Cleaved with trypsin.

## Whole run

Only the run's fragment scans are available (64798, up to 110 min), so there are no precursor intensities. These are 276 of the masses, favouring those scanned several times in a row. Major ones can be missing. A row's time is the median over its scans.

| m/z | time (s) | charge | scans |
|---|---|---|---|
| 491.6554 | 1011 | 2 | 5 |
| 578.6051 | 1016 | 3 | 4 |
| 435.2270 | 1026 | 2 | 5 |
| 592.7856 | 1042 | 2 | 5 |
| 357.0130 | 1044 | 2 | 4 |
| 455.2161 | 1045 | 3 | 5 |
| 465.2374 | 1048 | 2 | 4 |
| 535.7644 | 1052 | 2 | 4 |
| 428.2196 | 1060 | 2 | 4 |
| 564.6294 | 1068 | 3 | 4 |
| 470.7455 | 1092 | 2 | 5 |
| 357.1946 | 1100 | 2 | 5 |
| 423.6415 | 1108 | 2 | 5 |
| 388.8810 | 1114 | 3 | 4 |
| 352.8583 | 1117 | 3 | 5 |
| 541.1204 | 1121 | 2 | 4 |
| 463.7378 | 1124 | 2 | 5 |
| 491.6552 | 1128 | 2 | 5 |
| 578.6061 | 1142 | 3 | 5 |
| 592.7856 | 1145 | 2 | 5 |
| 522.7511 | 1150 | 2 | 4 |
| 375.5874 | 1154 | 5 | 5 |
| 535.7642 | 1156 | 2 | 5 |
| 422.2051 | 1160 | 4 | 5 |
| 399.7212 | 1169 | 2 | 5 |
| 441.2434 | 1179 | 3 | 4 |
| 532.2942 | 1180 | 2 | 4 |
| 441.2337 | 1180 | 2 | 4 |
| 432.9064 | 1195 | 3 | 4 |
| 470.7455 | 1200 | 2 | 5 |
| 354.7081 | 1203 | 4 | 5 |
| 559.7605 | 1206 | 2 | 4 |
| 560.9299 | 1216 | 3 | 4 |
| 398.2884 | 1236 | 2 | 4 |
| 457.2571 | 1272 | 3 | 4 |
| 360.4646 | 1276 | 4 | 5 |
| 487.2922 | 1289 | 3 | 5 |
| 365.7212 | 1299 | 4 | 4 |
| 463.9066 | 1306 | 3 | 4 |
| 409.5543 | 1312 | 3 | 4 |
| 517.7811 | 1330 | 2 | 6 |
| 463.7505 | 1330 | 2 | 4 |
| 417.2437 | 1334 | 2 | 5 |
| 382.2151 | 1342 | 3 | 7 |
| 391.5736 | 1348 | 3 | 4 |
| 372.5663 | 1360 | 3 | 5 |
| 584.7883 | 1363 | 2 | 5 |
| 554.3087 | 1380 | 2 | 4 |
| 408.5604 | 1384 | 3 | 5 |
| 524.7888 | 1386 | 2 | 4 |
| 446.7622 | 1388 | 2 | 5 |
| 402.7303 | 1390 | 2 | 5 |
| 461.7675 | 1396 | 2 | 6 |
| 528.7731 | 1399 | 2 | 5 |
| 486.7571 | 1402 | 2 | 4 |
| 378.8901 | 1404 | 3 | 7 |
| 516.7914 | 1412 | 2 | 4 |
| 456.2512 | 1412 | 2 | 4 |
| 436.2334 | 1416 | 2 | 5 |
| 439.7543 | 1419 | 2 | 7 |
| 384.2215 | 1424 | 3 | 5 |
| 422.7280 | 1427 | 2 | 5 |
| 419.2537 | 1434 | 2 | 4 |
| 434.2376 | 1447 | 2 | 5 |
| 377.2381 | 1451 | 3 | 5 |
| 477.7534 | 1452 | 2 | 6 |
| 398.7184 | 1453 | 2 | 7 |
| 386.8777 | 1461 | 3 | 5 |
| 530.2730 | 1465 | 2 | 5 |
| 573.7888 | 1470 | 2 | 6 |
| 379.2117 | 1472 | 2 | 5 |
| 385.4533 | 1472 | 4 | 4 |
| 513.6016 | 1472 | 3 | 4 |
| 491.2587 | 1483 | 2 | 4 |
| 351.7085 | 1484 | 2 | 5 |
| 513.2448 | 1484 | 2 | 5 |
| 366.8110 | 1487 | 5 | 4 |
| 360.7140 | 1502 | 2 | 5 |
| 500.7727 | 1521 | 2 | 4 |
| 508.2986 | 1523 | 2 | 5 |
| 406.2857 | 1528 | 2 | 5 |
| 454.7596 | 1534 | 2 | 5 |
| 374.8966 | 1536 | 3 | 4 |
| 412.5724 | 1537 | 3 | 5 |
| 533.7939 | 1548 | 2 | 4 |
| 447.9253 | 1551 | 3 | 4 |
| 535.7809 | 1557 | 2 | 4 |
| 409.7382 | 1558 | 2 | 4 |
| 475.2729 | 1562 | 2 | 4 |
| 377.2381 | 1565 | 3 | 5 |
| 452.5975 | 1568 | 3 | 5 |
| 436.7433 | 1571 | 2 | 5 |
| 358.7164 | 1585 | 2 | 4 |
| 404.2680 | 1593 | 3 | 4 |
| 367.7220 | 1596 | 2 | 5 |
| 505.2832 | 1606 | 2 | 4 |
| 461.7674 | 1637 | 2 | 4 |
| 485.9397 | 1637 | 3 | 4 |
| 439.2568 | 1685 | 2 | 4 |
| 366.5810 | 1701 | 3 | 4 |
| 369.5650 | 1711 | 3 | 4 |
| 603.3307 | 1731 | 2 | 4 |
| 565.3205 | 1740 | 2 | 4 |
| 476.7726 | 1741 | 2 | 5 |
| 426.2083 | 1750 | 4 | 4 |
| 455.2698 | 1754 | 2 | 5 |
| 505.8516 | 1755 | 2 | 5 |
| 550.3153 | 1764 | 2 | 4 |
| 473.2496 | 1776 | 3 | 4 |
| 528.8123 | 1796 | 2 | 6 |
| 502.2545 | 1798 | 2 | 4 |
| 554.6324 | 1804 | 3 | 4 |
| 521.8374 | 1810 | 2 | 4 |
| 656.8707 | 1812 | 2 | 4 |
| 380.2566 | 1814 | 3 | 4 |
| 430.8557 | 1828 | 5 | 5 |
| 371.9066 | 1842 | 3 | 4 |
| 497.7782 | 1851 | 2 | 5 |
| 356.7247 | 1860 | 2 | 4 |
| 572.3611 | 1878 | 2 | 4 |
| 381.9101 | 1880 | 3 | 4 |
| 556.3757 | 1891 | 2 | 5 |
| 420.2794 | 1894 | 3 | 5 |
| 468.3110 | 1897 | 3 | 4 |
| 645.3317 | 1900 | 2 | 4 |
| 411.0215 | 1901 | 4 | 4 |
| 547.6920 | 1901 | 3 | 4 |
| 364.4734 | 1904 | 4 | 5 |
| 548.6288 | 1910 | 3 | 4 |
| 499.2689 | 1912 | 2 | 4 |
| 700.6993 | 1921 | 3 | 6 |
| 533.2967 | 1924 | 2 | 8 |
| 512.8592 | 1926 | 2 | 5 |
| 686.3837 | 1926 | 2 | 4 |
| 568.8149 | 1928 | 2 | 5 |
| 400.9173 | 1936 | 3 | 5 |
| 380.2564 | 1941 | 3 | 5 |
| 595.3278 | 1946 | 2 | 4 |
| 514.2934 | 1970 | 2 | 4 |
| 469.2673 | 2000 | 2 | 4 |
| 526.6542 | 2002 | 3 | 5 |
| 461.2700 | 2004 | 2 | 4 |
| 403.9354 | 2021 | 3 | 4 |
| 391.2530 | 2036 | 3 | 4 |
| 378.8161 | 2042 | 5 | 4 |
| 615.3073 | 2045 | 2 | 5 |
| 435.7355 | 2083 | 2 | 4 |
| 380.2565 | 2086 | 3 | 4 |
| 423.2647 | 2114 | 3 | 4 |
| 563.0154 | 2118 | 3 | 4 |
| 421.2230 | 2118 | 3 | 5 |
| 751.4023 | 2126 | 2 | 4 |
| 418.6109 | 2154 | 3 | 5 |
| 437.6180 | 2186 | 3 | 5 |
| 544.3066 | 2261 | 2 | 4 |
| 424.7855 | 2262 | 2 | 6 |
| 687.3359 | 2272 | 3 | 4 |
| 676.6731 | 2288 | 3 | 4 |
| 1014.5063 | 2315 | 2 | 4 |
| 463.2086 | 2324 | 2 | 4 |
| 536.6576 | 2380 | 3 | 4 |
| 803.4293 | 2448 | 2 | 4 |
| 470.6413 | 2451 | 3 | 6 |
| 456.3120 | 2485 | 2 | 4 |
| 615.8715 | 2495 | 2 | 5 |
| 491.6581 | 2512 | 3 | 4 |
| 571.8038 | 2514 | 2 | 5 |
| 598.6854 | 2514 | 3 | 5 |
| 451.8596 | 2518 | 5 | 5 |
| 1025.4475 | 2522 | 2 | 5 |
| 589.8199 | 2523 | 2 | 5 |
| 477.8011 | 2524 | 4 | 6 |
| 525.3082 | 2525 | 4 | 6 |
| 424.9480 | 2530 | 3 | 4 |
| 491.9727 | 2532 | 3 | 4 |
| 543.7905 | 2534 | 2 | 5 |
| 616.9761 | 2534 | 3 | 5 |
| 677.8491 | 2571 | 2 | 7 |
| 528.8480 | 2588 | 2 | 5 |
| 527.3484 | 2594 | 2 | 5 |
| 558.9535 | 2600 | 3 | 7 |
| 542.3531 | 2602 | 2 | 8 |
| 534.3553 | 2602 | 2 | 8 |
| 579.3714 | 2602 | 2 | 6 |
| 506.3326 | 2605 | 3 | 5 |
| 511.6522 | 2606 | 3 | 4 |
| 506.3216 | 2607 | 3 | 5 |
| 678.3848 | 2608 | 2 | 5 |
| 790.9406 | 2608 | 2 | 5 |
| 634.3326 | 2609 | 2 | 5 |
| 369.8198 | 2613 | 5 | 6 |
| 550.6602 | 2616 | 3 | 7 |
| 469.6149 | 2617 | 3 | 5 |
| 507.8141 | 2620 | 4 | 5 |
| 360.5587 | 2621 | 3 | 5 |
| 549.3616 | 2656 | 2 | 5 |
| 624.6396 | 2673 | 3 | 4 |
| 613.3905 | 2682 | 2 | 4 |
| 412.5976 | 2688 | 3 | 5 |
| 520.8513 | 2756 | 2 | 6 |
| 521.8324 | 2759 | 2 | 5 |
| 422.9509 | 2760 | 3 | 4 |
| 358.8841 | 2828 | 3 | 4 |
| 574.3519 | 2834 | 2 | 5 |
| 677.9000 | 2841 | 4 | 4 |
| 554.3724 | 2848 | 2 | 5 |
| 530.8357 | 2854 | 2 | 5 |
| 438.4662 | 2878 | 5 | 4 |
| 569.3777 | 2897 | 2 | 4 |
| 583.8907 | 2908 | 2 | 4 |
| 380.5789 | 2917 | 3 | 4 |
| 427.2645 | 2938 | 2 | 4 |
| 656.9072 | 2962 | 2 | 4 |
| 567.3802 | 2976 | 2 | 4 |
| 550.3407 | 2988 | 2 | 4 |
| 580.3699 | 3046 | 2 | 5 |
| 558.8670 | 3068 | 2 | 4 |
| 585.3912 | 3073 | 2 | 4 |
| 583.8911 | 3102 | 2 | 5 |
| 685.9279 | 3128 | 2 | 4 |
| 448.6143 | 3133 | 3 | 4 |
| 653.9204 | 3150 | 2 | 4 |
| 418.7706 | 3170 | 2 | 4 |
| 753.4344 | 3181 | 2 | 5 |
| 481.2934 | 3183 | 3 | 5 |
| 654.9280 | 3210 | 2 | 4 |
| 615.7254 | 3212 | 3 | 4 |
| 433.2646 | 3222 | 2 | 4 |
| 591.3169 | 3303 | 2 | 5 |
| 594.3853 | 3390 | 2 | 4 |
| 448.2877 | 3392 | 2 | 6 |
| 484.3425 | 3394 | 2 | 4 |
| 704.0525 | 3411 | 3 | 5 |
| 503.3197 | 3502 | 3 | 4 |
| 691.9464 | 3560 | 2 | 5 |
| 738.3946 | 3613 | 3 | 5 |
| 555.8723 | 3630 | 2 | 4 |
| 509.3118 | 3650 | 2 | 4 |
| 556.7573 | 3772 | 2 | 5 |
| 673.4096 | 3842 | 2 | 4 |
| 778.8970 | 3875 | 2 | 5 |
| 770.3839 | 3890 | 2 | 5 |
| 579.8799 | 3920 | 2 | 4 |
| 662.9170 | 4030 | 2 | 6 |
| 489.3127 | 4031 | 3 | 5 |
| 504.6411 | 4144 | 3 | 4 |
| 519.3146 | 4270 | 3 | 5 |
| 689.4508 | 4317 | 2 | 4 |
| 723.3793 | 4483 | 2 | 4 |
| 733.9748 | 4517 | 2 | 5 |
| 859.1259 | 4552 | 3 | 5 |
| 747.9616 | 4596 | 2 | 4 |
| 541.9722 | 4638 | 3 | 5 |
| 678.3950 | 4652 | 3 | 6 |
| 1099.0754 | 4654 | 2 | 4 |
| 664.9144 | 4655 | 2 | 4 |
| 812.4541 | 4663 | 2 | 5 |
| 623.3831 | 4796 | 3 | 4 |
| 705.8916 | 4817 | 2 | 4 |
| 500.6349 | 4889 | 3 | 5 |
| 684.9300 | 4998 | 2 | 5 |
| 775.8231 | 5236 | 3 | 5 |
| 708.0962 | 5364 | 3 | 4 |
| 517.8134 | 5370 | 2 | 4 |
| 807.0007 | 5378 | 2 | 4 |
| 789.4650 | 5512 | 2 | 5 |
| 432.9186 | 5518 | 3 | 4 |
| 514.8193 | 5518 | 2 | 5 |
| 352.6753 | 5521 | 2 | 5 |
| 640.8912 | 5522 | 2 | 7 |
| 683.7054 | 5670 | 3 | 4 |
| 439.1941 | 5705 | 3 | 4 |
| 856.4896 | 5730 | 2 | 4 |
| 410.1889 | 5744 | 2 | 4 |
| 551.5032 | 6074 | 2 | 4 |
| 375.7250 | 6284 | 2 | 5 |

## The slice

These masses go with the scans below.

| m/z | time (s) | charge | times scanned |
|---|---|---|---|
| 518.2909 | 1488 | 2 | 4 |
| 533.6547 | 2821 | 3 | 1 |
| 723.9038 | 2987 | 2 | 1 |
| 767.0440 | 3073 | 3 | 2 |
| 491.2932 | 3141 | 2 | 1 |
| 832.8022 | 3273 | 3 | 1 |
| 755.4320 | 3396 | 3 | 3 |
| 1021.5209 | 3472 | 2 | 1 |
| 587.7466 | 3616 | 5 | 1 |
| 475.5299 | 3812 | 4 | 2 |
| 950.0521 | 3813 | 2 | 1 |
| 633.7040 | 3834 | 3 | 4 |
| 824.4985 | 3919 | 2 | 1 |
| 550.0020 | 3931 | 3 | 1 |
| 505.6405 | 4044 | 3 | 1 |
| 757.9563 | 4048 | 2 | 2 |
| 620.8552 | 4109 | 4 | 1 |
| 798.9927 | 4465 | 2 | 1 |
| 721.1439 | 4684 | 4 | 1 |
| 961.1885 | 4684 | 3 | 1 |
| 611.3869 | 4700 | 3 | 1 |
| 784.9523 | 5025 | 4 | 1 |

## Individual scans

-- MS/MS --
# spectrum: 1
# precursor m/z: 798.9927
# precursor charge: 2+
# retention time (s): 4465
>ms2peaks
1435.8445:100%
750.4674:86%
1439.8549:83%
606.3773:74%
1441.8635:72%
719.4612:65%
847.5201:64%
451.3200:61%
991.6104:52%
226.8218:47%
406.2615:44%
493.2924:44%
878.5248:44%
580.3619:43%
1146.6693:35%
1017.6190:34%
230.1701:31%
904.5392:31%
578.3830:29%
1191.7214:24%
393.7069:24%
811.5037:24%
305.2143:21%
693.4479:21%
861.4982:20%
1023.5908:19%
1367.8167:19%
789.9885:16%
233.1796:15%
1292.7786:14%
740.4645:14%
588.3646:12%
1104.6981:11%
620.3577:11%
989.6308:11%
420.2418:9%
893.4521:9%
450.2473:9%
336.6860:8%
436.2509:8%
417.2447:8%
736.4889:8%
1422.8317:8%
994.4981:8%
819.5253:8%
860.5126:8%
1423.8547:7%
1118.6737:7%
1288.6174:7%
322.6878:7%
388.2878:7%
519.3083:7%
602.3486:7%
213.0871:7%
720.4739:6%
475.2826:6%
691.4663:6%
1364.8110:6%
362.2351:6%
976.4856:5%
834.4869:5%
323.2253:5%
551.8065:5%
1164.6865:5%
Call: (+304.21)-TSILQGLEK(+304.21)
Match confidence: 99%
Lower-ranked matches: none
Annotated peaks:
m/z 305.2143: tag ion
m/z 406.2615: b1
m/z 451.3200: y1
m/z 475.2826: b2-18
m/z 493.2924: b2
m/z 578.3830: a3
m/z 580.3619: y2
m/z 588.3646: b3-18
m/z 606.3773: b3
m/z 691.4663: a4
m/z 693.4479: y3
m/z 719.4612: b4
m/z 750.4674: y4
m/z 789.9885: precursor-18^2
m/z 819.5253: a5
m/z 847.5201: b5
m/z 860.5126: y5-18
m/z 861.4982: y5-17
m/z 878.5248: y5
m/z 904.5392: b6
m/z 989.6308: a7
m/z 991.6104: y6
m/z 1017.6190: b7
m/z 1104.6981: y7
m/z 1118.6737: a8
m/z 1146.6693: b8
m/z 1191.7214: y8

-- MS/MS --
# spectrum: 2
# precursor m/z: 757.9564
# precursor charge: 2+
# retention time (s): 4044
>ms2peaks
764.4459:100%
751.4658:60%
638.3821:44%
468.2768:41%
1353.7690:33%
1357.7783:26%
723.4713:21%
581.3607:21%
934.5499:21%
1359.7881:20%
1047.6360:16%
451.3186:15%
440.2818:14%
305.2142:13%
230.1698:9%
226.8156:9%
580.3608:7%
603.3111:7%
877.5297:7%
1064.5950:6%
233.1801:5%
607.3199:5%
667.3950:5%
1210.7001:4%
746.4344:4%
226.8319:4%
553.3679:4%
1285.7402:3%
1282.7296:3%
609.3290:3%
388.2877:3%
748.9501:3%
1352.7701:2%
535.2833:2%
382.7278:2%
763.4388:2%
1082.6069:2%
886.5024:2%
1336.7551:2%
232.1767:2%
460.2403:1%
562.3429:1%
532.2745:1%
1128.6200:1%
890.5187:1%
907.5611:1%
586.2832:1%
Call: (+304.21)-YLGLPSEK(+304.21)
Match confidence: 99%
Lower-ranked matches: none
Annotated peaks:
m/z 305.2142: tag ion
m/z 382.7278: y4^2
m/z 440.2818: a1
m/z 451.3186: y1
m/z 468.2768: b1
m/z 553.3679: a2
m/z 580.3608: y2
m/z 581.3607: b2
m/z 638.3821: b3
m/z 667.3950: y3
m/z 723.4713: a4
m/z 746.4344: y4-18
m/z 748.9501: precursor-18^2
m/z 751.4658: b4
m/z 764.4459: y4
m/z 877.5297: y5
m/z 934.5499: y6
m/z 1047.6360: y7
m/z 1064.5950: b7

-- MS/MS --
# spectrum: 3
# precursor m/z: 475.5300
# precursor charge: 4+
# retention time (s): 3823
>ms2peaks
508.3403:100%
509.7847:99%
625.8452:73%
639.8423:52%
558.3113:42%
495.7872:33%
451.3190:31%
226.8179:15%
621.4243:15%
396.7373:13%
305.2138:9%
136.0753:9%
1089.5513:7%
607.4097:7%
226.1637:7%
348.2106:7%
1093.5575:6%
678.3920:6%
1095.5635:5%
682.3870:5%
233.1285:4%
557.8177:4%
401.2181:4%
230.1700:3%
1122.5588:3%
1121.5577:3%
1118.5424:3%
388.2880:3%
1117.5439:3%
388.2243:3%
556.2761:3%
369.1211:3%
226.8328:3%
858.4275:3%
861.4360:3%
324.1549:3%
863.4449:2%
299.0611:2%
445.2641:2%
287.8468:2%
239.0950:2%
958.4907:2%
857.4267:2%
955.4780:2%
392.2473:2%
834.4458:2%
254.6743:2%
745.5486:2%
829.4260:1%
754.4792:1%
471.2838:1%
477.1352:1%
Call: (+304.21)-SFRPPEPYLGK(+304.21)
Match confidence: 99%
Lower-ranked matches: none
Annotated peaks:
m/z 136.0753: imm(Y)
m/z 226.1637: y1^2
m/z 254.6743: y2^2
m/z 305.2138: tag ion
m/z 324.1549: int. PPE
m/z 348.2106: b3^2
m/z 388.2243: b4-17^2
m/z 392.2473: b1
m/z 396.7373: b4^2
m/z 445.2641: b5^2
m/z 451.3190: y1
m/z 508.3403: y2
m/z 509.7847: b6^2
m/z 558.3113: b7^2
m/z 621.4243: y3
m/z 639.8423: b8^2
m/z 678.3920: b3-17

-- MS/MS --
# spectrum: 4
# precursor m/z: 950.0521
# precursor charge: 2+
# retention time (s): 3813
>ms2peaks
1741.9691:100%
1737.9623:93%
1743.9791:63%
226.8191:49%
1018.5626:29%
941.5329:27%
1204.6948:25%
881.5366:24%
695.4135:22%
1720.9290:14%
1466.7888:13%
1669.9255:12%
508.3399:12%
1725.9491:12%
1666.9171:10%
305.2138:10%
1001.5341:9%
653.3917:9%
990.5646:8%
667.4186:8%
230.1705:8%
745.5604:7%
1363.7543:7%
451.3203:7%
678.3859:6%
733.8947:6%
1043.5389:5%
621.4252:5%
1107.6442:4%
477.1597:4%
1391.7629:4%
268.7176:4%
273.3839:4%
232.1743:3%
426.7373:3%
Same neutral mass as scan 3, at another charge and at about the same time. Recurring here: scan 3's y1, y2 and y3.
Call: (+304.21)-SFRPPEPYLGK(+304.21)
Match confidence: 99%
Lower-ranked matches: none
Annotated peaks:
m/z 305.2138: tag ion
m/z 451.3203: y1
m/z 508.3399: y2
m/z 621.4252: y3
m/z 667.4186: a3
m/z 678.3859: b3-17
m/z 695.4135: b3
m/z 881.5366: y5
m/z 941.5329: precursor-17^2
m/z 990.5646: a6
m/z 1001.5341: b6-17
m/z 1018.5626: b6
m/z 1107.6442: y7
m/z 1204.6948: y8
m/z 1391.7629: b9

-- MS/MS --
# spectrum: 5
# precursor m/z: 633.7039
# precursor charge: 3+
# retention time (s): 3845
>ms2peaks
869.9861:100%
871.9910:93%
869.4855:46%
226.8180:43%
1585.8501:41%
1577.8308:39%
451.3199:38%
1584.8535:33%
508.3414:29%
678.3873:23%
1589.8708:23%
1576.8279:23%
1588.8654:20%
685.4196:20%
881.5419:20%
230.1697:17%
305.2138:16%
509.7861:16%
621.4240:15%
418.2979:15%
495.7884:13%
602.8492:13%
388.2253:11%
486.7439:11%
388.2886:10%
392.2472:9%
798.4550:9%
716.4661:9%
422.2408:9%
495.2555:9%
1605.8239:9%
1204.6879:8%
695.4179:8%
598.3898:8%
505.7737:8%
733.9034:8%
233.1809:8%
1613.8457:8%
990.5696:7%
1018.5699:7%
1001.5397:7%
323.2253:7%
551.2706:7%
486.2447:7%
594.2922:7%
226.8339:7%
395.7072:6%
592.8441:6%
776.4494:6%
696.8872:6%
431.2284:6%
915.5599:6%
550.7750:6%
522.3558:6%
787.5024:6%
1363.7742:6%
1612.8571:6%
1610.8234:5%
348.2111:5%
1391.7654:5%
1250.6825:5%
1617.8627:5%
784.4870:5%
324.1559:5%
The same neutral mass as scan 4, in a different charge state. Shared peaks include that scan's b3, b6, b9, y1, y2, y3, y5 and y8.
Call: (+304.21)-SFRPPEPYLGK(+304.21)
Match confidence: 99%
Lower-ranked matches: none
Annotated peaks:
m/z 305.2138: tag ion
m/z 324.1559: int. PPE
m/z 348.2111: b3^2
m/z 388.2253: b4-17^2
m/z 392.2472: b1
m/z 431.2284: int. PYLG
m/z 451.3199: y1
m/z 508.3414: y2
m/z 509.7861: b6^2
m/z 602.8492: y8^2
m/z 621.4240: y3
m/z 678.3873: b3-17
m/z 695.4179: b3
m/z 784.4870: y4
m/z 881.5419: y5
m/z 990.5696: a6
m/z 1001.5397: b6-17
m/z 1018.5699: b6
m/z 1204.6879: y8
m/z 1363.7742: a9
m/z 1391.7654: b9

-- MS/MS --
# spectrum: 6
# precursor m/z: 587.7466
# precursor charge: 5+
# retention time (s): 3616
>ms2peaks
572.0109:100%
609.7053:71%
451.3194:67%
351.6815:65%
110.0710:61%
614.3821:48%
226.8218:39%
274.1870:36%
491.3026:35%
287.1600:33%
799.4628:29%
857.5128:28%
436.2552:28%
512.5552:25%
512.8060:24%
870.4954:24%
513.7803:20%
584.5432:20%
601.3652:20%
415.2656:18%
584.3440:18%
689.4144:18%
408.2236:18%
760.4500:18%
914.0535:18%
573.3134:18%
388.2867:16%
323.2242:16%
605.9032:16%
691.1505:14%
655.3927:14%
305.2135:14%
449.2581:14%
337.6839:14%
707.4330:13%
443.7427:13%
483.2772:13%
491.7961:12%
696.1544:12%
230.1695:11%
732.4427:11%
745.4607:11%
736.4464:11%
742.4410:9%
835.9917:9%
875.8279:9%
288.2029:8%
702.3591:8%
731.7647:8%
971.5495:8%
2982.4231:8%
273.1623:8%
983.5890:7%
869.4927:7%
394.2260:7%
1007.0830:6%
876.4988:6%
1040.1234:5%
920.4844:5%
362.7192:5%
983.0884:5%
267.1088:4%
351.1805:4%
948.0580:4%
Call: (+304.21)-MHELAEK(+304.21)NYDVIK(+304.21)K(+304.21)
Match confidence: 75%
Lower-ranked matches: another sequence or form, probability 25%
Annotated peaks:
m/z 110.0710: imm(H)
m/z 287.1600: b2^2
m/z 305.2135: tag ion
m/z 351.6815: b3^2
m/z 408.2236: b4^2
m/z 436.2552: b1
m/z 443.7427: b5^2
m/z 451.3194: y1
m/z 483.2772: b7^3
m/z 573.3134: b2
m/z 584.3440: precursor-17^5
m/z 584.5432: precursor-17^5+i
m/z 605.9032: y5^2
m/z 702.3591: b3
m/z 707.4330: y10^3
m/z 920.4844: b10^2

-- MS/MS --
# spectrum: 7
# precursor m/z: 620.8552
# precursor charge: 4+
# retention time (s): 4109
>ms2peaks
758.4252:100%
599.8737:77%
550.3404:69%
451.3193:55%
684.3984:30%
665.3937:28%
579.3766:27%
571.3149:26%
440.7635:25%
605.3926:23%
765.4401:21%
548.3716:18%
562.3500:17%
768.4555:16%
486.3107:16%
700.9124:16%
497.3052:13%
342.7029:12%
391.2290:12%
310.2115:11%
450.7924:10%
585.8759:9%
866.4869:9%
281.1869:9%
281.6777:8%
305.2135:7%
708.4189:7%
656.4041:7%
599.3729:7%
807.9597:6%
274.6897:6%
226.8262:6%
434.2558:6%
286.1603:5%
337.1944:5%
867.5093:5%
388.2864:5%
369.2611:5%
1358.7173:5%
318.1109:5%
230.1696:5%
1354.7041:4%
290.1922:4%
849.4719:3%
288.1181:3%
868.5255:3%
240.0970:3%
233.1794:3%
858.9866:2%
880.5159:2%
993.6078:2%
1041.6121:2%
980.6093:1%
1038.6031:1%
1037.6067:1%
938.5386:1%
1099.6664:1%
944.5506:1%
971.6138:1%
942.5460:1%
Call: (+304.21)-K(+304.21)YAQVMADVTGEQK(+304.21)
Match confidence: 99%
Lower-ranked matches: none
Annotated peaks:
m/z 281.6777: y2-17^2
m/z 288.1181: int. TGE
m/z 290.1922: y2^2
m/z 305.2135: tag ion
m/z 318.1109: int. MAD
m/z 369.2611: b1^2
m/z 450.7924: b2^2
m/z 451.3193: y1
m/z 486.3107: b3^2
m/z 550.3404: b4^2
m/z 562.3500: y2-17
m/z 579.3766: y2
m/z 599.8737: b5^2
m/z 665.3937: b6^2
m/z 700.9124: b7^2
m/z 708.4189: y3
m/z 758.4252: b8^2
m/z 765.4401: y4
m/z 807.9597: b9^2
m/z 866.4869: y5
m/z 971.6138: b3
m/z 1099.6664: b4
Another precursor seems to contribute: (+304.21)-EHIPVLVYGPK(+304.21)/3 at m/z 620.71, with y2 548.3716, b2 571.3149, y3 605.3926, b3 684.3984, y4 768.4555, b5 880.5159, y6 980.6093, b6 993.6078

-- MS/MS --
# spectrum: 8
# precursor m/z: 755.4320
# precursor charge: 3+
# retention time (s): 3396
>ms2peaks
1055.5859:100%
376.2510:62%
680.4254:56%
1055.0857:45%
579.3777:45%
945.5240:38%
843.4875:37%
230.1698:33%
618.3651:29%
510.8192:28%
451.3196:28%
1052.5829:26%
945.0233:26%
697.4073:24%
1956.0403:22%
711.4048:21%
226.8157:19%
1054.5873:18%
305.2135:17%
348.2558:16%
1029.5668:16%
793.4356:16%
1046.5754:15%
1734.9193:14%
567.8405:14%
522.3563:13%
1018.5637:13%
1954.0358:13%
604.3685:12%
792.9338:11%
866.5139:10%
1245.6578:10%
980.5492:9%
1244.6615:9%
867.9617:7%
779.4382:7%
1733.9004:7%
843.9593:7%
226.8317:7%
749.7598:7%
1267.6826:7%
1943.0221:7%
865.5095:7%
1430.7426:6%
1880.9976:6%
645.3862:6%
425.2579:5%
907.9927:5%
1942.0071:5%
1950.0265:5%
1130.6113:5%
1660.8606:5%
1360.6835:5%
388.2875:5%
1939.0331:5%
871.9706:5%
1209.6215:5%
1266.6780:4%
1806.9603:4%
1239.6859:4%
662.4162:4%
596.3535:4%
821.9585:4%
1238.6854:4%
Call: (+304.21)-APK(+304.21)DNTWYTGAK(+304.21)
Match confidence: 99%
Lower-ranked matches: none
Annotated peaks:
m/z 305.2135: tag ion
m/z 348.2558: a1
m/z 376.2510: b1
m/z 451.3196: y1
m/z 510.8192: b4^2
m/z 522.3563: y2
m/z 567.8405: b5^2
m/z 579.3777: y3
m/z 618.3651: b6^2
m/z 645.3862: int. PK(+304.21)D
m/z 662.4162: y4-18
m/z 680.4254: y4
m/z 711.4048: b7^2
m/z 749.7598: precursor-17^3
m/z 792.9338: b8^2
m/z 793.4356: b8^2+i
m/z 843.4875: y5
m/z 871.9706: b10^2
m/z 945.0233: y11^2
m/z 945.5240: y11^2+i
m/z 1029.5668: y6
m/z 1130.6113: y7
m/z 1244.6615: y8
m/z 1245.6578: y8+i

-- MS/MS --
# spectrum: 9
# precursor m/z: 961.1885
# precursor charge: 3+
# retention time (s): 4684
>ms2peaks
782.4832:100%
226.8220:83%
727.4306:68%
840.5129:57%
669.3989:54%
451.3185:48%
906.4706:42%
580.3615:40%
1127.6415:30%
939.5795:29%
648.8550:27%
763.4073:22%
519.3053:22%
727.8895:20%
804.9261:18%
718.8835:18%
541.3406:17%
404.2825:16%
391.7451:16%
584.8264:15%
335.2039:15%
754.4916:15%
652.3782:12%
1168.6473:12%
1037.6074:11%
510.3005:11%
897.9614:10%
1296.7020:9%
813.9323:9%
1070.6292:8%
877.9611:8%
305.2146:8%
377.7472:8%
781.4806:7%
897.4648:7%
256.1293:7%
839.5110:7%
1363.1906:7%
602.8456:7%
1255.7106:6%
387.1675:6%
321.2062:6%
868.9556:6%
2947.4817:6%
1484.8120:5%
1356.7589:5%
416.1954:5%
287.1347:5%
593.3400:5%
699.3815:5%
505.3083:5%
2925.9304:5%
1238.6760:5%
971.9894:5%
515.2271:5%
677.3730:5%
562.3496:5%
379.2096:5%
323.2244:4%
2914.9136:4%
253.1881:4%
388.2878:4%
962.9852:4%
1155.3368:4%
Call: (+304.21)-VHQIPSAMQTGATQGMVLFEK(+304.21)
Match confidence: 99%
Lower-ranked matches: none
Annotated peaks:
m/z 256.1293: int. PSA
m/z 287.1347: int. QTG
m/z 305.2146: tag ion
m/z 335.2039: b3^2
m/z 379.2096: int. HQI
m/z 387.1675: int. PSAM
m/z 391.7451: b4^2
m/z 404.2825: b1
m/z 416.1954: int. QGMV
m/z 451.3185: y1
m/z 510.3005: b7-18^2
m/z 515.2271: int. PSAMQ
m/z 519.3053: b7^2
m/z 541.3406: b2
m/z 562.3496: y2-18
m/z 580.3615: y2
m/z 584.8264: b8^2
m/z 648.8550: b9^2
m/z 652.3782: b3-17
m/z 669.3989: b3
m/z 699.3815: b10^2
m/z 718.8835: b11-18^2
m/z 727.4306: y3
m/z 727.8895: b11^2
m/z 754.4916: a4
m/z 763.4073: b12^2
m/z 782.4832: b4
m/z 804.9261: b13-18^2
m/z 813.9323: b13^2
m/z 840.5129: y4
m/z 868.9556: b14-18^2
m/z 877.9611: b14^2
m/z 897.4648: b15-18^2
m/z 897.9614: b15-17^2
m/z 906.4706: b15^2
m/z 939.5795: y5
m/z 962.9852: b16-18^2
m/z 971.9894: b16^2
m/z 1037.6074: b7
m/z 1070.6292: y6
m/z 1127.6415: y7
m/z 1168.6473: b8
m/z 1238.6760: y8-17
m/z 1255.7106: y8
m/z 1296.7020: b9
m/z 1356.7589: y9
m/z 1484.8120: y11

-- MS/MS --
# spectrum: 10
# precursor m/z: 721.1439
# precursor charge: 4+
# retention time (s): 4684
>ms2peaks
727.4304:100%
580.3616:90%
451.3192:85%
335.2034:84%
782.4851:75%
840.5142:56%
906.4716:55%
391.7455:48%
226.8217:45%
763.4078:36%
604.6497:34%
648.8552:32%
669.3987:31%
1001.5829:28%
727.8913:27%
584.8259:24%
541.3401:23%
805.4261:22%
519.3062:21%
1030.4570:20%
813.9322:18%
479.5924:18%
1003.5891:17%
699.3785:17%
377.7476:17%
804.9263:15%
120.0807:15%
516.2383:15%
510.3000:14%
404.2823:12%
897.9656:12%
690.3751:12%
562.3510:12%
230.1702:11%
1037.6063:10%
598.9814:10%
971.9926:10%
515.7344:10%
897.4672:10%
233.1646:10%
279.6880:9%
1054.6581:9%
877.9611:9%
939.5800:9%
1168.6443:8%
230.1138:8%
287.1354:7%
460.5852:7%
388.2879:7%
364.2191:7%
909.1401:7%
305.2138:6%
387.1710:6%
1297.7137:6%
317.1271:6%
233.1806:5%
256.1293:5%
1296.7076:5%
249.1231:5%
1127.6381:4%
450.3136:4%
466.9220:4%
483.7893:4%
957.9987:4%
Same neutral mass as scan 9, in a different charge state and at about the same time. Recurring here: that scan's b15^2, b16^2, y1, y2, y3, y4, y5 and y7.
Call: (+304.21)-VHQIPSAMQTGATQGMVLFEK(+304.21)
Match confidence: 99%
Lower-ranked matches: none
Annotated peaks:
m/z 120.0807: imm(F)
m/z 230.1138: int. QT
m/z 256.1293: int. PSA
m/z 287.1354: int. QTG
m/z 305.2138: tag ion
m/z 317.1271: int. QGM
m/z 335.2034: b3^2
m/z 364.2191: y3^2
m/z 387.1710: int. PSAM
m/z 391.7455: b4^2
m/z 404.2823: b1
m/z 451.3192: y1
m/z 483.7893: b6^2
m/z 510.3000: b7-18^2
m/z 519.3062: b7^2
m/z 541.3401: b2
m/z 562.3510: y2-18
m/z 580.3616: y2
m/z 584.8259: b8^2
m/z 648.8552: b9^2
m/z 669.3987: b3
m/z 690.3751: b10-18^2
m/z 699.3785: b10^2
m/z 727.4304: y3
m/z 727.8913: b11^2
m/z 763.4078: b12^2
m/z 782.4851: b4
m/z 804.9263: b13-18^2
m/z 805.4261: b13-17^2
m/z 813.9322: b13^2
m/z 840.5142: y4
m/z 877.9611: b14^2
m/z 897.4672: b15-18^2
m/z 897.9656: b15-17^2
m/z 906.4716: b15^2
m/z 939.5800: y5
m/z 971.9926: b16^2
m/z 1037.6063: b7
m/z 1127.6381: y7
m/z 1168.6443: b8
m/z 1296.7076: b9
m/z 1297.7137: b9+i

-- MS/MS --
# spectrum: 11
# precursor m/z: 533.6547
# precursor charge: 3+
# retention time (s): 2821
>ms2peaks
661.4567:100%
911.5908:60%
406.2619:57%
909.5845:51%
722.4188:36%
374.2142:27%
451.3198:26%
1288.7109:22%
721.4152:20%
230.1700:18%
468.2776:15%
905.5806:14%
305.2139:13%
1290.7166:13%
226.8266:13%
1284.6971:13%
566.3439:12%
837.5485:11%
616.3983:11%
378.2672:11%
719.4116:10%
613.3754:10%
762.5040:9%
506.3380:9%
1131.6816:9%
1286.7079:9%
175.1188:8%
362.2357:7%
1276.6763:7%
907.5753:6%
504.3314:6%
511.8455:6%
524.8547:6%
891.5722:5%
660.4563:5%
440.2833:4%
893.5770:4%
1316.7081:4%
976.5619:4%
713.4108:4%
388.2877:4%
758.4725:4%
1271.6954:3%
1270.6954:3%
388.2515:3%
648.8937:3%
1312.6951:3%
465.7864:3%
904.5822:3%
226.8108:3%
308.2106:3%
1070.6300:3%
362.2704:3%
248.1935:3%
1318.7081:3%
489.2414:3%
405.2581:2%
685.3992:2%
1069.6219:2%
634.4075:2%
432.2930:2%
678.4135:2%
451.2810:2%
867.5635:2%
Call: (+304.21)-YPLK(+304.21)DAQR
Match confidence: 90%
Lower-ranked matches: none
Annotated peaks:
m/z 175.1188: y1
m/z 305.2139: tag ion
m/z 374.2142: y3
m/z 440.2833: a1
m/z 468.2776: b1
m/z 489.2414: y4
m/z 566.3439: y7^2
m/z 613.3754: b5^2
m/z 648.8937: b6^2
m/z 678.4135: b3
m/z 1131.6816: y7

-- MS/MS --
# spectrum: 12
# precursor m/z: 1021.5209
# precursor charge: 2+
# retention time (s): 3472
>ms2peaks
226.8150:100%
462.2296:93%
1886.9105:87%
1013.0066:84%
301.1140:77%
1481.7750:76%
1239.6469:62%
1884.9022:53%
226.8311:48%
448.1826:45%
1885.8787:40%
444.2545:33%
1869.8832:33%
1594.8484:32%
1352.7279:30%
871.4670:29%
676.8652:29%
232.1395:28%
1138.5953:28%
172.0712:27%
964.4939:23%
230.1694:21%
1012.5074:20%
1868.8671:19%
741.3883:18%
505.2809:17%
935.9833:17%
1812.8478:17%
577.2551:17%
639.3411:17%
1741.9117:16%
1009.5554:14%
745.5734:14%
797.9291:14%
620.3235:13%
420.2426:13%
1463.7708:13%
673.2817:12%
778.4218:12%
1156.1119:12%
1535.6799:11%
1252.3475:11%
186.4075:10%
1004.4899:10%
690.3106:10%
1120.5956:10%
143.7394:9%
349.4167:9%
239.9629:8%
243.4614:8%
Call: unidentified

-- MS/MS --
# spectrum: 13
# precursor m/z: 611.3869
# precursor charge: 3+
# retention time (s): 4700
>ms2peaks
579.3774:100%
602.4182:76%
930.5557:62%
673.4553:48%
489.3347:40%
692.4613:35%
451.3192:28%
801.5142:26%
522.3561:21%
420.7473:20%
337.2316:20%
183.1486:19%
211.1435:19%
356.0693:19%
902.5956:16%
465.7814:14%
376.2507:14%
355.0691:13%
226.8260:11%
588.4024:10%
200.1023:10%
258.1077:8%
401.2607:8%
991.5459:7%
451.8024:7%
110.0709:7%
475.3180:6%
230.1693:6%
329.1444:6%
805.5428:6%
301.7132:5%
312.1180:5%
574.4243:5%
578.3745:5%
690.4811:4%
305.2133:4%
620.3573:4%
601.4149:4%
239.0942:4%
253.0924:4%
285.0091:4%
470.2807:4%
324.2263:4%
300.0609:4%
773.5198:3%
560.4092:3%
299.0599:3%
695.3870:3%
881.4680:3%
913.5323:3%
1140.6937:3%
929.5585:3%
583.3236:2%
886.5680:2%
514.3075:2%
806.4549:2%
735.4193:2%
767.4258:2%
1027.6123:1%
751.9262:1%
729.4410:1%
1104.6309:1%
Call: (+304.21)-ALIAQEPLLGAK(+304.21)
Match confidence: 99%
Lower-ranked matches: none
Annotated peaks:
m/z 183.1486: int. PL-28
m/z 200.1023: int. AQ
m/z 211.1435: int. PL
m/z 258.1077: int. QE
m/z 305.2133: tag ion
m/z 324.2263: int. PLL
m/z 329.1444: int. AQE
m/z 376.2507: b1
m/z 451.3192: y1
m/z 451.8024: y6^2
m/z 489.3347: b2
m/z 522.3561: y2
m/z 574.4243: a3
m/z 579.3774: y3
m/z 602.4182: b3
m/z 673.4553: b4
m/z 692.4613: y4
m/z 773.5198: a5
m/z 801.5142: b5
m/z 805.5428: y5
m/z 902.5956: y6
m/z 913.5323: b6-17
m/z 930.5557: b6
m/z 1027.6123: b7
m/z 1140.6937: b8

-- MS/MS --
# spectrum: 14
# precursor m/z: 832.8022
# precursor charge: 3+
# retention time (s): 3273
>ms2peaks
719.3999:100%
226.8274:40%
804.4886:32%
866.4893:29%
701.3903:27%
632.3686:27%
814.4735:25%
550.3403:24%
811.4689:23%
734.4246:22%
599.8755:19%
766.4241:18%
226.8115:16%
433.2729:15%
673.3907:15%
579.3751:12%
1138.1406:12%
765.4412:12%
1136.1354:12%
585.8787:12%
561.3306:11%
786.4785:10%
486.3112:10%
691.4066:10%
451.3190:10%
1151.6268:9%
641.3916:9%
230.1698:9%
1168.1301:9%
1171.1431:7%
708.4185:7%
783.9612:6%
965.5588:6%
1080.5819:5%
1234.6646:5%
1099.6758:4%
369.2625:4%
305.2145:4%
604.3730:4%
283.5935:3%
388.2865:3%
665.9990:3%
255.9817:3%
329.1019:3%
Against scan 7, this peptide measures about 15.99 Da heavier. Shared peaks include scan 7's b4, b4^2, b5^2, y1, y2, y3, y4 and y5. Shifted by that mass, divided by the ion's charge: scan 7's b6^2 to 673.3907, b8^2 to 766.4241.
Call: (+304.21)-K(+304.21)YAQVM(+15.99)ADVTGEQK(+304.21)
Match confidence: 99%
Lower-ranked matches: none
Annotated peaks:
m/z 305.2145: tag ion
m/z 369.2625: b1^2
m/z 451.3190: y1
m/z 486.3112: b3^2
m/z 550.3403: b4^2
m/z 579.3751: y2
m/z 599.8755: b5^2
m/z 673.3907: b6^2
m/z 708.4185: y3
m/z 765.4412: y4
m/z 766.4241: b8^2
m/z 811.4689: precursor-64^3
m/z 866.4893: y5
m/z 965.5588: y6
m/z 1080.5819: y7
m/z 1099.6758: b4
m/z 1151.6268: y8
m/z 1234.6646: y9-64

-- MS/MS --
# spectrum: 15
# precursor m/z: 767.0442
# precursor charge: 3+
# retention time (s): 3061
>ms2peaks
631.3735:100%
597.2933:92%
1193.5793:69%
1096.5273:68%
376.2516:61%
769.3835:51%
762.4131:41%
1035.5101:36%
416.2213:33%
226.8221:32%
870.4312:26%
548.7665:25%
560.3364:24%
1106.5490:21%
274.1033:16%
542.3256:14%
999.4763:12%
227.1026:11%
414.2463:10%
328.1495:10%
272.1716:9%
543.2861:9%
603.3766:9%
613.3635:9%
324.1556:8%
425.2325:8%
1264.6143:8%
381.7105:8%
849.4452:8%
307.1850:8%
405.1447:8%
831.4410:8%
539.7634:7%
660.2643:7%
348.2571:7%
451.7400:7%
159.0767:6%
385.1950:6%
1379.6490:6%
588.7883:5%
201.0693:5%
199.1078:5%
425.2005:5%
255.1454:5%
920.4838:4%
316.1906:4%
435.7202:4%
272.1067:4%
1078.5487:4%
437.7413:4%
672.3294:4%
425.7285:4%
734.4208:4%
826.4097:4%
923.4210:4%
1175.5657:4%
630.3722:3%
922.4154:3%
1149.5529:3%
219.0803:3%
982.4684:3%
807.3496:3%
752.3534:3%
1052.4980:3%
Call: (+304.21)-APSAMSADAPPETPEEAAPR
Match confidence: 99%
Lower-ranked matches: none
Annotated peaks:
m/z 159.0767: int. SA
m/z 199.1078: int. TP
m/z 201.0693: int. MS-18
m/z 219.0803: int. MS
m/z 227.1026: int. PE
m/z 255.1454: y2-17
m/z 272.1716: y2
m/z 274.1033: int. SAD
m/z 324.1556: int. PPE
m/z 328.1495: int. PET
m/z 348.2571: a1
m/z 376.2516: b1
m/z 385.1950: y7^2
m/z 405.1447: int. MSAD
m/z 414.2463: y4
m/z 425.2005: int. PPET
m/z 435.7202: y8^2
m/z 539.7634: y10-18^2
m/z 542.3256: b3-18
m/z 543.2861: y5
m/z 548.7665: y10^2
m/z 560.3364: b3
m/z 597.2933: y11^2
m/z 603.3766: a4
m/z 613.3635: b4-18
m/z 631.3735: b4
m/z 672.3294: y6
m/z 734.4208: a5
m/z 752.3534: y7-17
m/z 762.4131: b5
m/z 769.3835: y7
m/z 831.4410: b6-18
m/z 849.4452: b6
m/z 870.4312: y8
m/z 920.4838: b7
m/z 999.4763: y9
m/z 1035.5101: b8
m/z 1078.5487: a9
m/z 1096.5273: y10
m/z 1106.5490: b9
m/z 1175.5657: y11-18
m/z 1193.5793: y11
m/z 1264.6143: y12
m/z 1379.6490: y13

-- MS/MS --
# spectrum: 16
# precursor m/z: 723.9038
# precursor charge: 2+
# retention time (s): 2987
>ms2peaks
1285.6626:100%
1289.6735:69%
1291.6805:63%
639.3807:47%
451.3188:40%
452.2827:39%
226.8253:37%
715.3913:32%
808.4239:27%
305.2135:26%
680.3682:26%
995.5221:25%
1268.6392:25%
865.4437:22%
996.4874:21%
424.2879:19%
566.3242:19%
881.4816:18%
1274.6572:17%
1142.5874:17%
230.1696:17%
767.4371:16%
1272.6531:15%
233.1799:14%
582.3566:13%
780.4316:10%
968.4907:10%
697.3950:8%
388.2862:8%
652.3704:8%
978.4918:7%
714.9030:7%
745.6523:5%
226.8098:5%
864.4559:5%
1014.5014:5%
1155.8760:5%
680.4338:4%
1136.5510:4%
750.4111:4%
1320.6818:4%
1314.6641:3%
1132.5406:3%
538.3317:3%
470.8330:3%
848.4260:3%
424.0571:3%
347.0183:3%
Call: (+304.21)-FNNQGMK(+304.21)
Match confidence: 99%
Lower-ranked matches: none
Annotated peaks:
m/z 305.2135: tag ion
m/z 424.2879: a1
m/z 451.3188: y1
m/z 452.2827: b1
m/z 538.3317: a2
m/z 566.3242: b2
m/z 582.3566: y2
m/z 639.3807: y3
m/z 652.3704: a3
m/z 680.3682: b3
m/z 714.9030: precursor-18^2
m/z 715.3913: precursor-17^2
m/z 750.4111: y4-17
m/z 767.4371: y4
m/z 780.4316: a4
m/z 808.4239: b4
m/z 848.4260: b5-17
m/z 864.4559: y5-17
m/z 865.4437: b5
m/z 881.4816: y5
m/z 968.4907: a6
m/z 995.5221: y6
m/z 996.4874: b6

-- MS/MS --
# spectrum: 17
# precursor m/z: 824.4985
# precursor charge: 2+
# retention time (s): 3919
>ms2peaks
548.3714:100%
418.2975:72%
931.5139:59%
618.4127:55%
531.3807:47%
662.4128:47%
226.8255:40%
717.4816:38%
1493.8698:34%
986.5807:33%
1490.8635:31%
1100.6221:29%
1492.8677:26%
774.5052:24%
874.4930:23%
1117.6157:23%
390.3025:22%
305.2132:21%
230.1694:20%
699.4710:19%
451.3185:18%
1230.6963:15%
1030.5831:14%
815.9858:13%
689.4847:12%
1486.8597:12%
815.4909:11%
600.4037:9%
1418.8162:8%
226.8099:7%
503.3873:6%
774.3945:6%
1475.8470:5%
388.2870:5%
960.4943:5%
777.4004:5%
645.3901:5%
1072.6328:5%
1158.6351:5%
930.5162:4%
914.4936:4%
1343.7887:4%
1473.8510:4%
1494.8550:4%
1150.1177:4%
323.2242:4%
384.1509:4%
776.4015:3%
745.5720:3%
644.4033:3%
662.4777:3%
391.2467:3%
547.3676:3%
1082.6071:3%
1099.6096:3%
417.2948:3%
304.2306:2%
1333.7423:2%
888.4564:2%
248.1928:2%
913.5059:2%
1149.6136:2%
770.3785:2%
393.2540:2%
Call: (+304.21)-LISVGPDNPK(+304.21)
Match confidence: 99%
Lower-ranked matches: none
Annotated peaks:
m/z 305.2132: tag ion
m/z 384.1509: int. GPDN
m/z 390.3025: a1
m/z 418.2975: b1
m/z 451.3185: y1
m/z 503.3873: a2
m/z 531.3807: b2
m/z 548.3714: y2
m/z 600.4037: b3-18
m/z 618.4127: b3
m/z 644.4033: y3-18
m/z 645.3901: y3-17
m/z 662.4128: y3
m/z 689.4847: a4
m/z 699.4710: b4-18
m/z 717.4816: b4
m/z 774.5052: b5
m/z 815.4909: precursor-18^2
m/z 815.9858: precursor-17^2
m/z 874.4930: y5
m/z 913.5059: y6-18
m/z 914.4936: y6-17
m/z 931.5139: y6
m/z 986.5807: b7
m/z 1030.5831: y7
m/z 1072.6328: a8
m/z 1082.6071: b8-18
m/z 1099.6096: y8-18
m/z 1100.6221: b8
m/z 1117.6157: y8
m/z 1230.6963: y9

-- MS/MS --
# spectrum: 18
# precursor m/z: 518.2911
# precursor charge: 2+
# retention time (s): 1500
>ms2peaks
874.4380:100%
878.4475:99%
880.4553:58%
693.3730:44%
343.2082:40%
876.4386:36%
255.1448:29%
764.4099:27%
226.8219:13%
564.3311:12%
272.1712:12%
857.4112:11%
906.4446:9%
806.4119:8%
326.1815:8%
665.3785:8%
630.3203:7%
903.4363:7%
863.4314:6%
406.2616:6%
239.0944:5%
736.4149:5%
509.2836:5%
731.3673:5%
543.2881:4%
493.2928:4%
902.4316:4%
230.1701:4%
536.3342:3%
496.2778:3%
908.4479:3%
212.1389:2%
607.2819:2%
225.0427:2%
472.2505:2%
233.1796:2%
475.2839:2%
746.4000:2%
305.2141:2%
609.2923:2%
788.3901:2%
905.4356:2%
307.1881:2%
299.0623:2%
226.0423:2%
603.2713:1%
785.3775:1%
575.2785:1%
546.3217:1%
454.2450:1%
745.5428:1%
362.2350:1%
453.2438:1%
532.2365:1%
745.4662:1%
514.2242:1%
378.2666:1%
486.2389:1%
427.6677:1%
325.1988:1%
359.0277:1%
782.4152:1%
Call: (+304.21)-TSAEAPR
Match confidence: 99%
Lower-ranked matches: none
Annotated peaks:
m/z 255.1448: y2-17
m/z 272.1712: y2
m/z 305.2141: tag ion
m/z 325.1988: y3-18
m/z 326.1815: y3-17
m/z 343.2082: y3
m/z 378.2666: a1
m/z 406.2616: b1
m/z 454.2450: y4-18
m/z 472.2505: y4
m/z 475.2839: b2-18
m/z 493.2928: b2
m/z 509.2836: precursor-18^2
m/z 536.3342: a3
m/z 543.2881: y5
m/z 546.3217: b3-18
m/z 564.3311: b3
m/z 630.3203: y6
m/z 665.3785: a4
m/z 693.3730: b4
m/z 736.4149: a5
m/z 746.4000: b5-18
m/z 764.4099: b5

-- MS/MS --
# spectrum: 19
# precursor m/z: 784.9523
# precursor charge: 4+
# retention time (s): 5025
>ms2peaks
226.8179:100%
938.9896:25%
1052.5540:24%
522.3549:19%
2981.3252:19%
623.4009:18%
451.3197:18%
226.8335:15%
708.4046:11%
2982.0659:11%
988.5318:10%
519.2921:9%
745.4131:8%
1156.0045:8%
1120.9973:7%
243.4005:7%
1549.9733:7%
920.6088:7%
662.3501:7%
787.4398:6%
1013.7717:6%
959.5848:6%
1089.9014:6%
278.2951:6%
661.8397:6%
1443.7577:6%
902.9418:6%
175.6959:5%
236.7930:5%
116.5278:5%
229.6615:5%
Call: (+304.21)-FK(+304.21)TSDLDTGSSEVQIALLTAK(+304.21)
Match confidence: 90%
Lower-ranked matches: none
Annotated peaks:
m/z 451.3197: y1
m/z 522.3549: y2
m/z 623.4009: y3
m/z 708.4046: b7^2
m/z 787.4398: b9^2
m/z 920.6088: y6
m/z 938.9896: b12^2
m/z 988.5318: b13^2
m/z 1052.5540: b14^2

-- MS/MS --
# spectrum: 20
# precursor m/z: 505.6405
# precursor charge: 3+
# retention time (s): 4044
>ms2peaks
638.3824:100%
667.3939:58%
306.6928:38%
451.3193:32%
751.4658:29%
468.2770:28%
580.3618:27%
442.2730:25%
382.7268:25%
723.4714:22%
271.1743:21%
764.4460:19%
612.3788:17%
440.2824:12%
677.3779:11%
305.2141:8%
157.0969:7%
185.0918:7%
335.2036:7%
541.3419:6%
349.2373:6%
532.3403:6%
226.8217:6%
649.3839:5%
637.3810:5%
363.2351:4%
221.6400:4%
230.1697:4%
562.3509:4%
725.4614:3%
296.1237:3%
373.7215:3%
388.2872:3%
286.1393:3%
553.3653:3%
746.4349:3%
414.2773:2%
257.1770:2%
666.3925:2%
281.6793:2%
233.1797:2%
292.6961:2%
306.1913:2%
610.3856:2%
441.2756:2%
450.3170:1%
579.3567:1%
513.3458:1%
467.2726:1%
Same neutral mass as scan 2, at another charge and at about the same time. Recurring here: scan 2's b1, b3, b4, y1, y2, y3, y4 and y4^2.
Call: (+304.21)-YLGLPSEK(+304.21)
Match confidence: 99%
Lower-ranked matches: none
Annotated peaks:
m/z 157.0969: int. PS-28
m/z 185.0918: int. PS
m/z 281.6793: y2-18^2
m/z 305.2141: tag ion
m/z 373.7215: y4-18^2
m/z 382.7268: y4^2
m/z 440.2824: a1
m/z 451.3193: y1
m/z 468.2770: b1
m/z 553.3653: a2
m/z 562.3509: y2-18
m/z 580.3618: y2
m/z 610.3856: a3
m/z 638.3824: b3
m/z 649.3839: y3-18
m/z 667.3939: y3
m/z 723.4714: a4
m/z 746.4349: y4-18
m/z 751.4658: b4
m/z 764.4460: y4

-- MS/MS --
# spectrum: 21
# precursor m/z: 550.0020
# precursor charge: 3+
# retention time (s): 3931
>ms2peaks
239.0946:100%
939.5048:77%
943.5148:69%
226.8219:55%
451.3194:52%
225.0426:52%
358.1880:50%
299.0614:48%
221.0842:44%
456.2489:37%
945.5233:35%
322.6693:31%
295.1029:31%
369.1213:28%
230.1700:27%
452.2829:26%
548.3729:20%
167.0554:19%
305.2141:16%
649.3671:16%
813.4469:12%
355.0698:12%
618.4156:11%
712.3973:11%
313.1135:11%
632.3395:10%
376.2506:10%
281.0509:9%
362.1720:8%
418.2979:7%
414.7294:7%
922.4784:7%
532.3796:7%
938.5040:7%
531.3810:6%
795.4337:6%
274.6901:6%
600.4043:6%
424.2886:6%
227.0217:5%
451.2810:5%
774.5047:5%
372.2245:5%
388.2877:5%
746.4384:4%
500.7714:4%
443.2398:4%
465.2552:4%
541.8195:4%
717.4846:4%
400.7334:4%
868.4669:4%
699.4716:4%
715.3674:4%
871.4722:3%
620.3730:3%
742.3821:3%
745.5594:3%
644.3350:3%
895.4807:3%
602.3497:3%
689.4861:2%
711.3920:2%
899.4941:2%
The same neutral mass as scan 17, in a different charge state and at about the same time. Recurring here: that scan's b1, b2, b3, b4, b5, y1 and y2.
Call: (+304.21)-LISVGPDNPK(+304.21)
Match confidence: 90%
Lower-ranked matches: none
Annotated peaks:
m/z 274.6901: y2^2
m/z 305.2141: tag ion
m/z 418.2979: b1
m/z 451.3194: y1
m/z 531.3810: b2
m/z 548.3729: y2
m/z 600.4043: b3-18
m/z 618.4156: b3
m/z 689.4861: a4
m/z 699.4716: b4-18
m/z 717.4846: b4
m/z 774.5047: b5

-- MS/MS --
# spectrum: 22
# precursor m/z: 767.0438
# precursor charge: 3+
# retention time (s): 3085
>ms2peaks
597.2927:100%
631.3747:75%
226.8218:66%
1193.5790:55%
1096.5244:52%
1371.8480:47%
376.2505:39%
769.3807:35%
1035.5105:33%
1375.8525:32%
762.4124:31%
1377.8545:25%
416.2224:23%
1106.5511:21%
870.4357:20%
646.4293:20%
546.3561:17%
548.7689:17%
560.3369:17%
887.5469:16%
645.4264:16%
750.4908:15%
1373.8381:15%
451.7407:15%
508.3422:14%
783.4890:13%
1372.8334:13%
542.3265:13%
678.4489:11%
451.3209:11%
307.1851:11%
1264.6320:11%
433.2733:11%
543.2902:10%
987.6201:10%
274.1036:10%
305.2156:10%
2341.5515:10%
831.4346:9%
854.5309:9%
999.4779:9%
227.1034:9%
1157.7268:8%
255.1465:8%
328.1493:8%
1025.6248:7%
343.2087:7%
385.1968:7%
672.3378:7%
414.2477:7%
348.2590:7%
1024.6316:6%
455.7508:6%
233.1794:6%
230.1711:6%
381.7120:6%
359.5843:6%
Same precursor as scan 15 and at about the same time. Shared peaks include that scan's y7^2, y8, y9, y10, y10^2, y11, y11^2 and y12.
Call: (+304.21)-APSAMSADAPPETPEEAAPR
Match confidence: 99%
Lower-ranked matches: none
Annotated peaks:
m/z 227.1034: int. PE
m/z 255.1465: y2-17
m/z 274.1036: int. SAD
m/z 305.2156: tag ion
m/z 328.1493: int. PET
m/z 343.2087: y3
m/z 348.2590: a1
m/z 376.2505: b1
m/z 385.1968: y7^2
m/z 414.2477: y4
m/z 542.3265: b3-18
m/z 543.2902: y5
m/z 548.7689: y10^2
m/z 560.3369: b3
m/z 597.2927: y11^2
m/z 631.3747: b4
m/z 672.3378: y6
m/z 762.4124: b5
m/z 769.3807: y7
m/z 831.4346: b6-18
m/z 870.4357: y8
m/z 999.4779: y9
m/z 1035.5105: b8
m/z 1096.5244: y10
m/z 1106.5511: b9
m/z 1193.5790: y11
m/z 1264.6320: y12

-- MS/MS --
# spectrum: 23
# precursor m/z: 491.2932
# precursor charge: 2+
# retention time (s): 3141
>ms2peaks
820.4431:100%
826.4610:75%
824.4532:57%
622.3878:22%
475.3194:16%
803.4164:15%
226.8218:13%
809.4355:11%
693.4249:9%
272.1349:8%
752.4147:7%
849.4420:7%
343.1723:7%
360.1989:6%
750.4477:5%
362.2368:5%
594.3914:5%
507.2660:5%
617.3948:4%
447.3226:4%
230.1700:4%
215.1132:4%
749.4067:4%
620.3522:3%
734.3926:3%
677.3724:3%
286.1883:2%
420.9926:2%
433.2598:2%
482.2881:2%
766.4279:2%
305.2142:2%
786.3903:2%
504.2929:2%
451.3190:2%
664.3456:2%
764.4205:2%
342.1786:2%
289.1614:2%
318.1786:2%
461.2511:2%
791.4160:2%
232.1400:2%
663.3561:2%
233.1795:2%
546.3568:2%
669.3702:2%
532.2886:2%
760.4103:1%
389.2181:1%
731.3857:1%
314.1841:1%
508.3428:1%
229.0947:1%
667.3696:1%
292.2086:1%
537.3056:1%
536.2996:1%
Call: (+304.21)-GLFAGGR
Match confidence: 99%
Lower-ranked matches: none
Annotated peaks:
m/z 215.1132: y2-17
m/z 232.1400: y2
m/z 272.1349: y3-17
m/z 289.1614: y3
m/z 305.2142: tag ion
m/z 343.1723: y4-17
m/z 360.1989: y4
m/z 362.2368: b1
m/z 389.2181: int. LFAG
m/z 447.3226: a2
m/z 475.3194: b2
m/z 482.2881: precursor-18^2
m/z 507.2660: y5
m/z 594.3914: a3
m/z 620.3522: y6
m/z 622.3878: b3
m/z 693.4249: b4
m/z 750.4477: b5

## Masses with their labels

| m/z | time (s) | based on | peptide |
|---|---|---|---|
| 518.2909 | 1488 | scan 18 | (+304.21)-TSAEAPR |
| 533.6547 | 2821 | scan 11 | (+304.21)-YPLK(+304.21)DAQR |
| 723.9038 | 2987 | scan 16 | (+304.21)-FNNQGMK(+304.21) |
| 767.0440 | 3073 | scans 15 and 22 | (+304.21)-APSAMSADAPPETPEEAAPR |
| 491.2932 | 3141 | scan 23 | (+304.21)-GLFAGGR |
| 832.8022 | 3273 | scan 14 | (+304.21)-K(+304.21)YAQVM(+15.99)ADVTGEQK(+304.21) |
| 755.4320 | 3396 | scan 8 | (+304.21)-APK(+304.21)DNTWYTGAK(+304.21) |
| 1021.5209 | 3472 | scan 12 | unassigned |
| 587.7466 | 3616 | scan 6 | (+304.21)-MHELAEK(+304.21)NYDVIK(+304.21)K(+304.21) (uncertain) |
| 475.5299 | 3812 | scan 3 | (+304.21)-SFRPPEPYLGK(+304.21) |
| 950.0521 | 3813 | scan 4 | (+304.21)-SFRPPEPYLGK(+304.21) |
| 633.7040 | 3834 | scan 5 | (+304.21)-SFRPPEPYLGK(+304.21) |
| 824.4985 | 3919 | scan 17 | (+304.21)-LISVGPDNPK(+304.21) |
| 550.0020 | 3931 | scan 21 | (+304.21)-LISVGPDNPK(+304.21) |
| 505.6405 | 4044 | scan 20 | (+304.21)-YLGLPSEK(+304.21) |
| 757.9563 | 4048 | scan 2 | (+304.21)-YLGLPSEK(+304.21) |
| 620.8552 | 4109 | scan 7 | (+304.21)-K(+304.21)YAQVMADVTGEQK(+304.21) |
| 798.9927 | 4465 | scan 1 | (+304.21)-TSILQGLEK(+304.21) |
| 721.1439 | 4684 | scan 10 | (+304.21)-VHQIPSAMQTGATQGMVLFEK(+304.21) |
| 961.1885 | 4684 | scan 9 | (+304.21)-VHQIPSAMQTGATQGMVLFEK(+304.21) |
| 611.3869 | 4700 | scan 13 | (+304.21)-ALIAQEPLLGAK(+304.21) |
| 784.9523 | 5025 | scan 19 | (+304.21)-FK(+304.21)TSDLDTGSSEVQIALLTAK(+304.21) |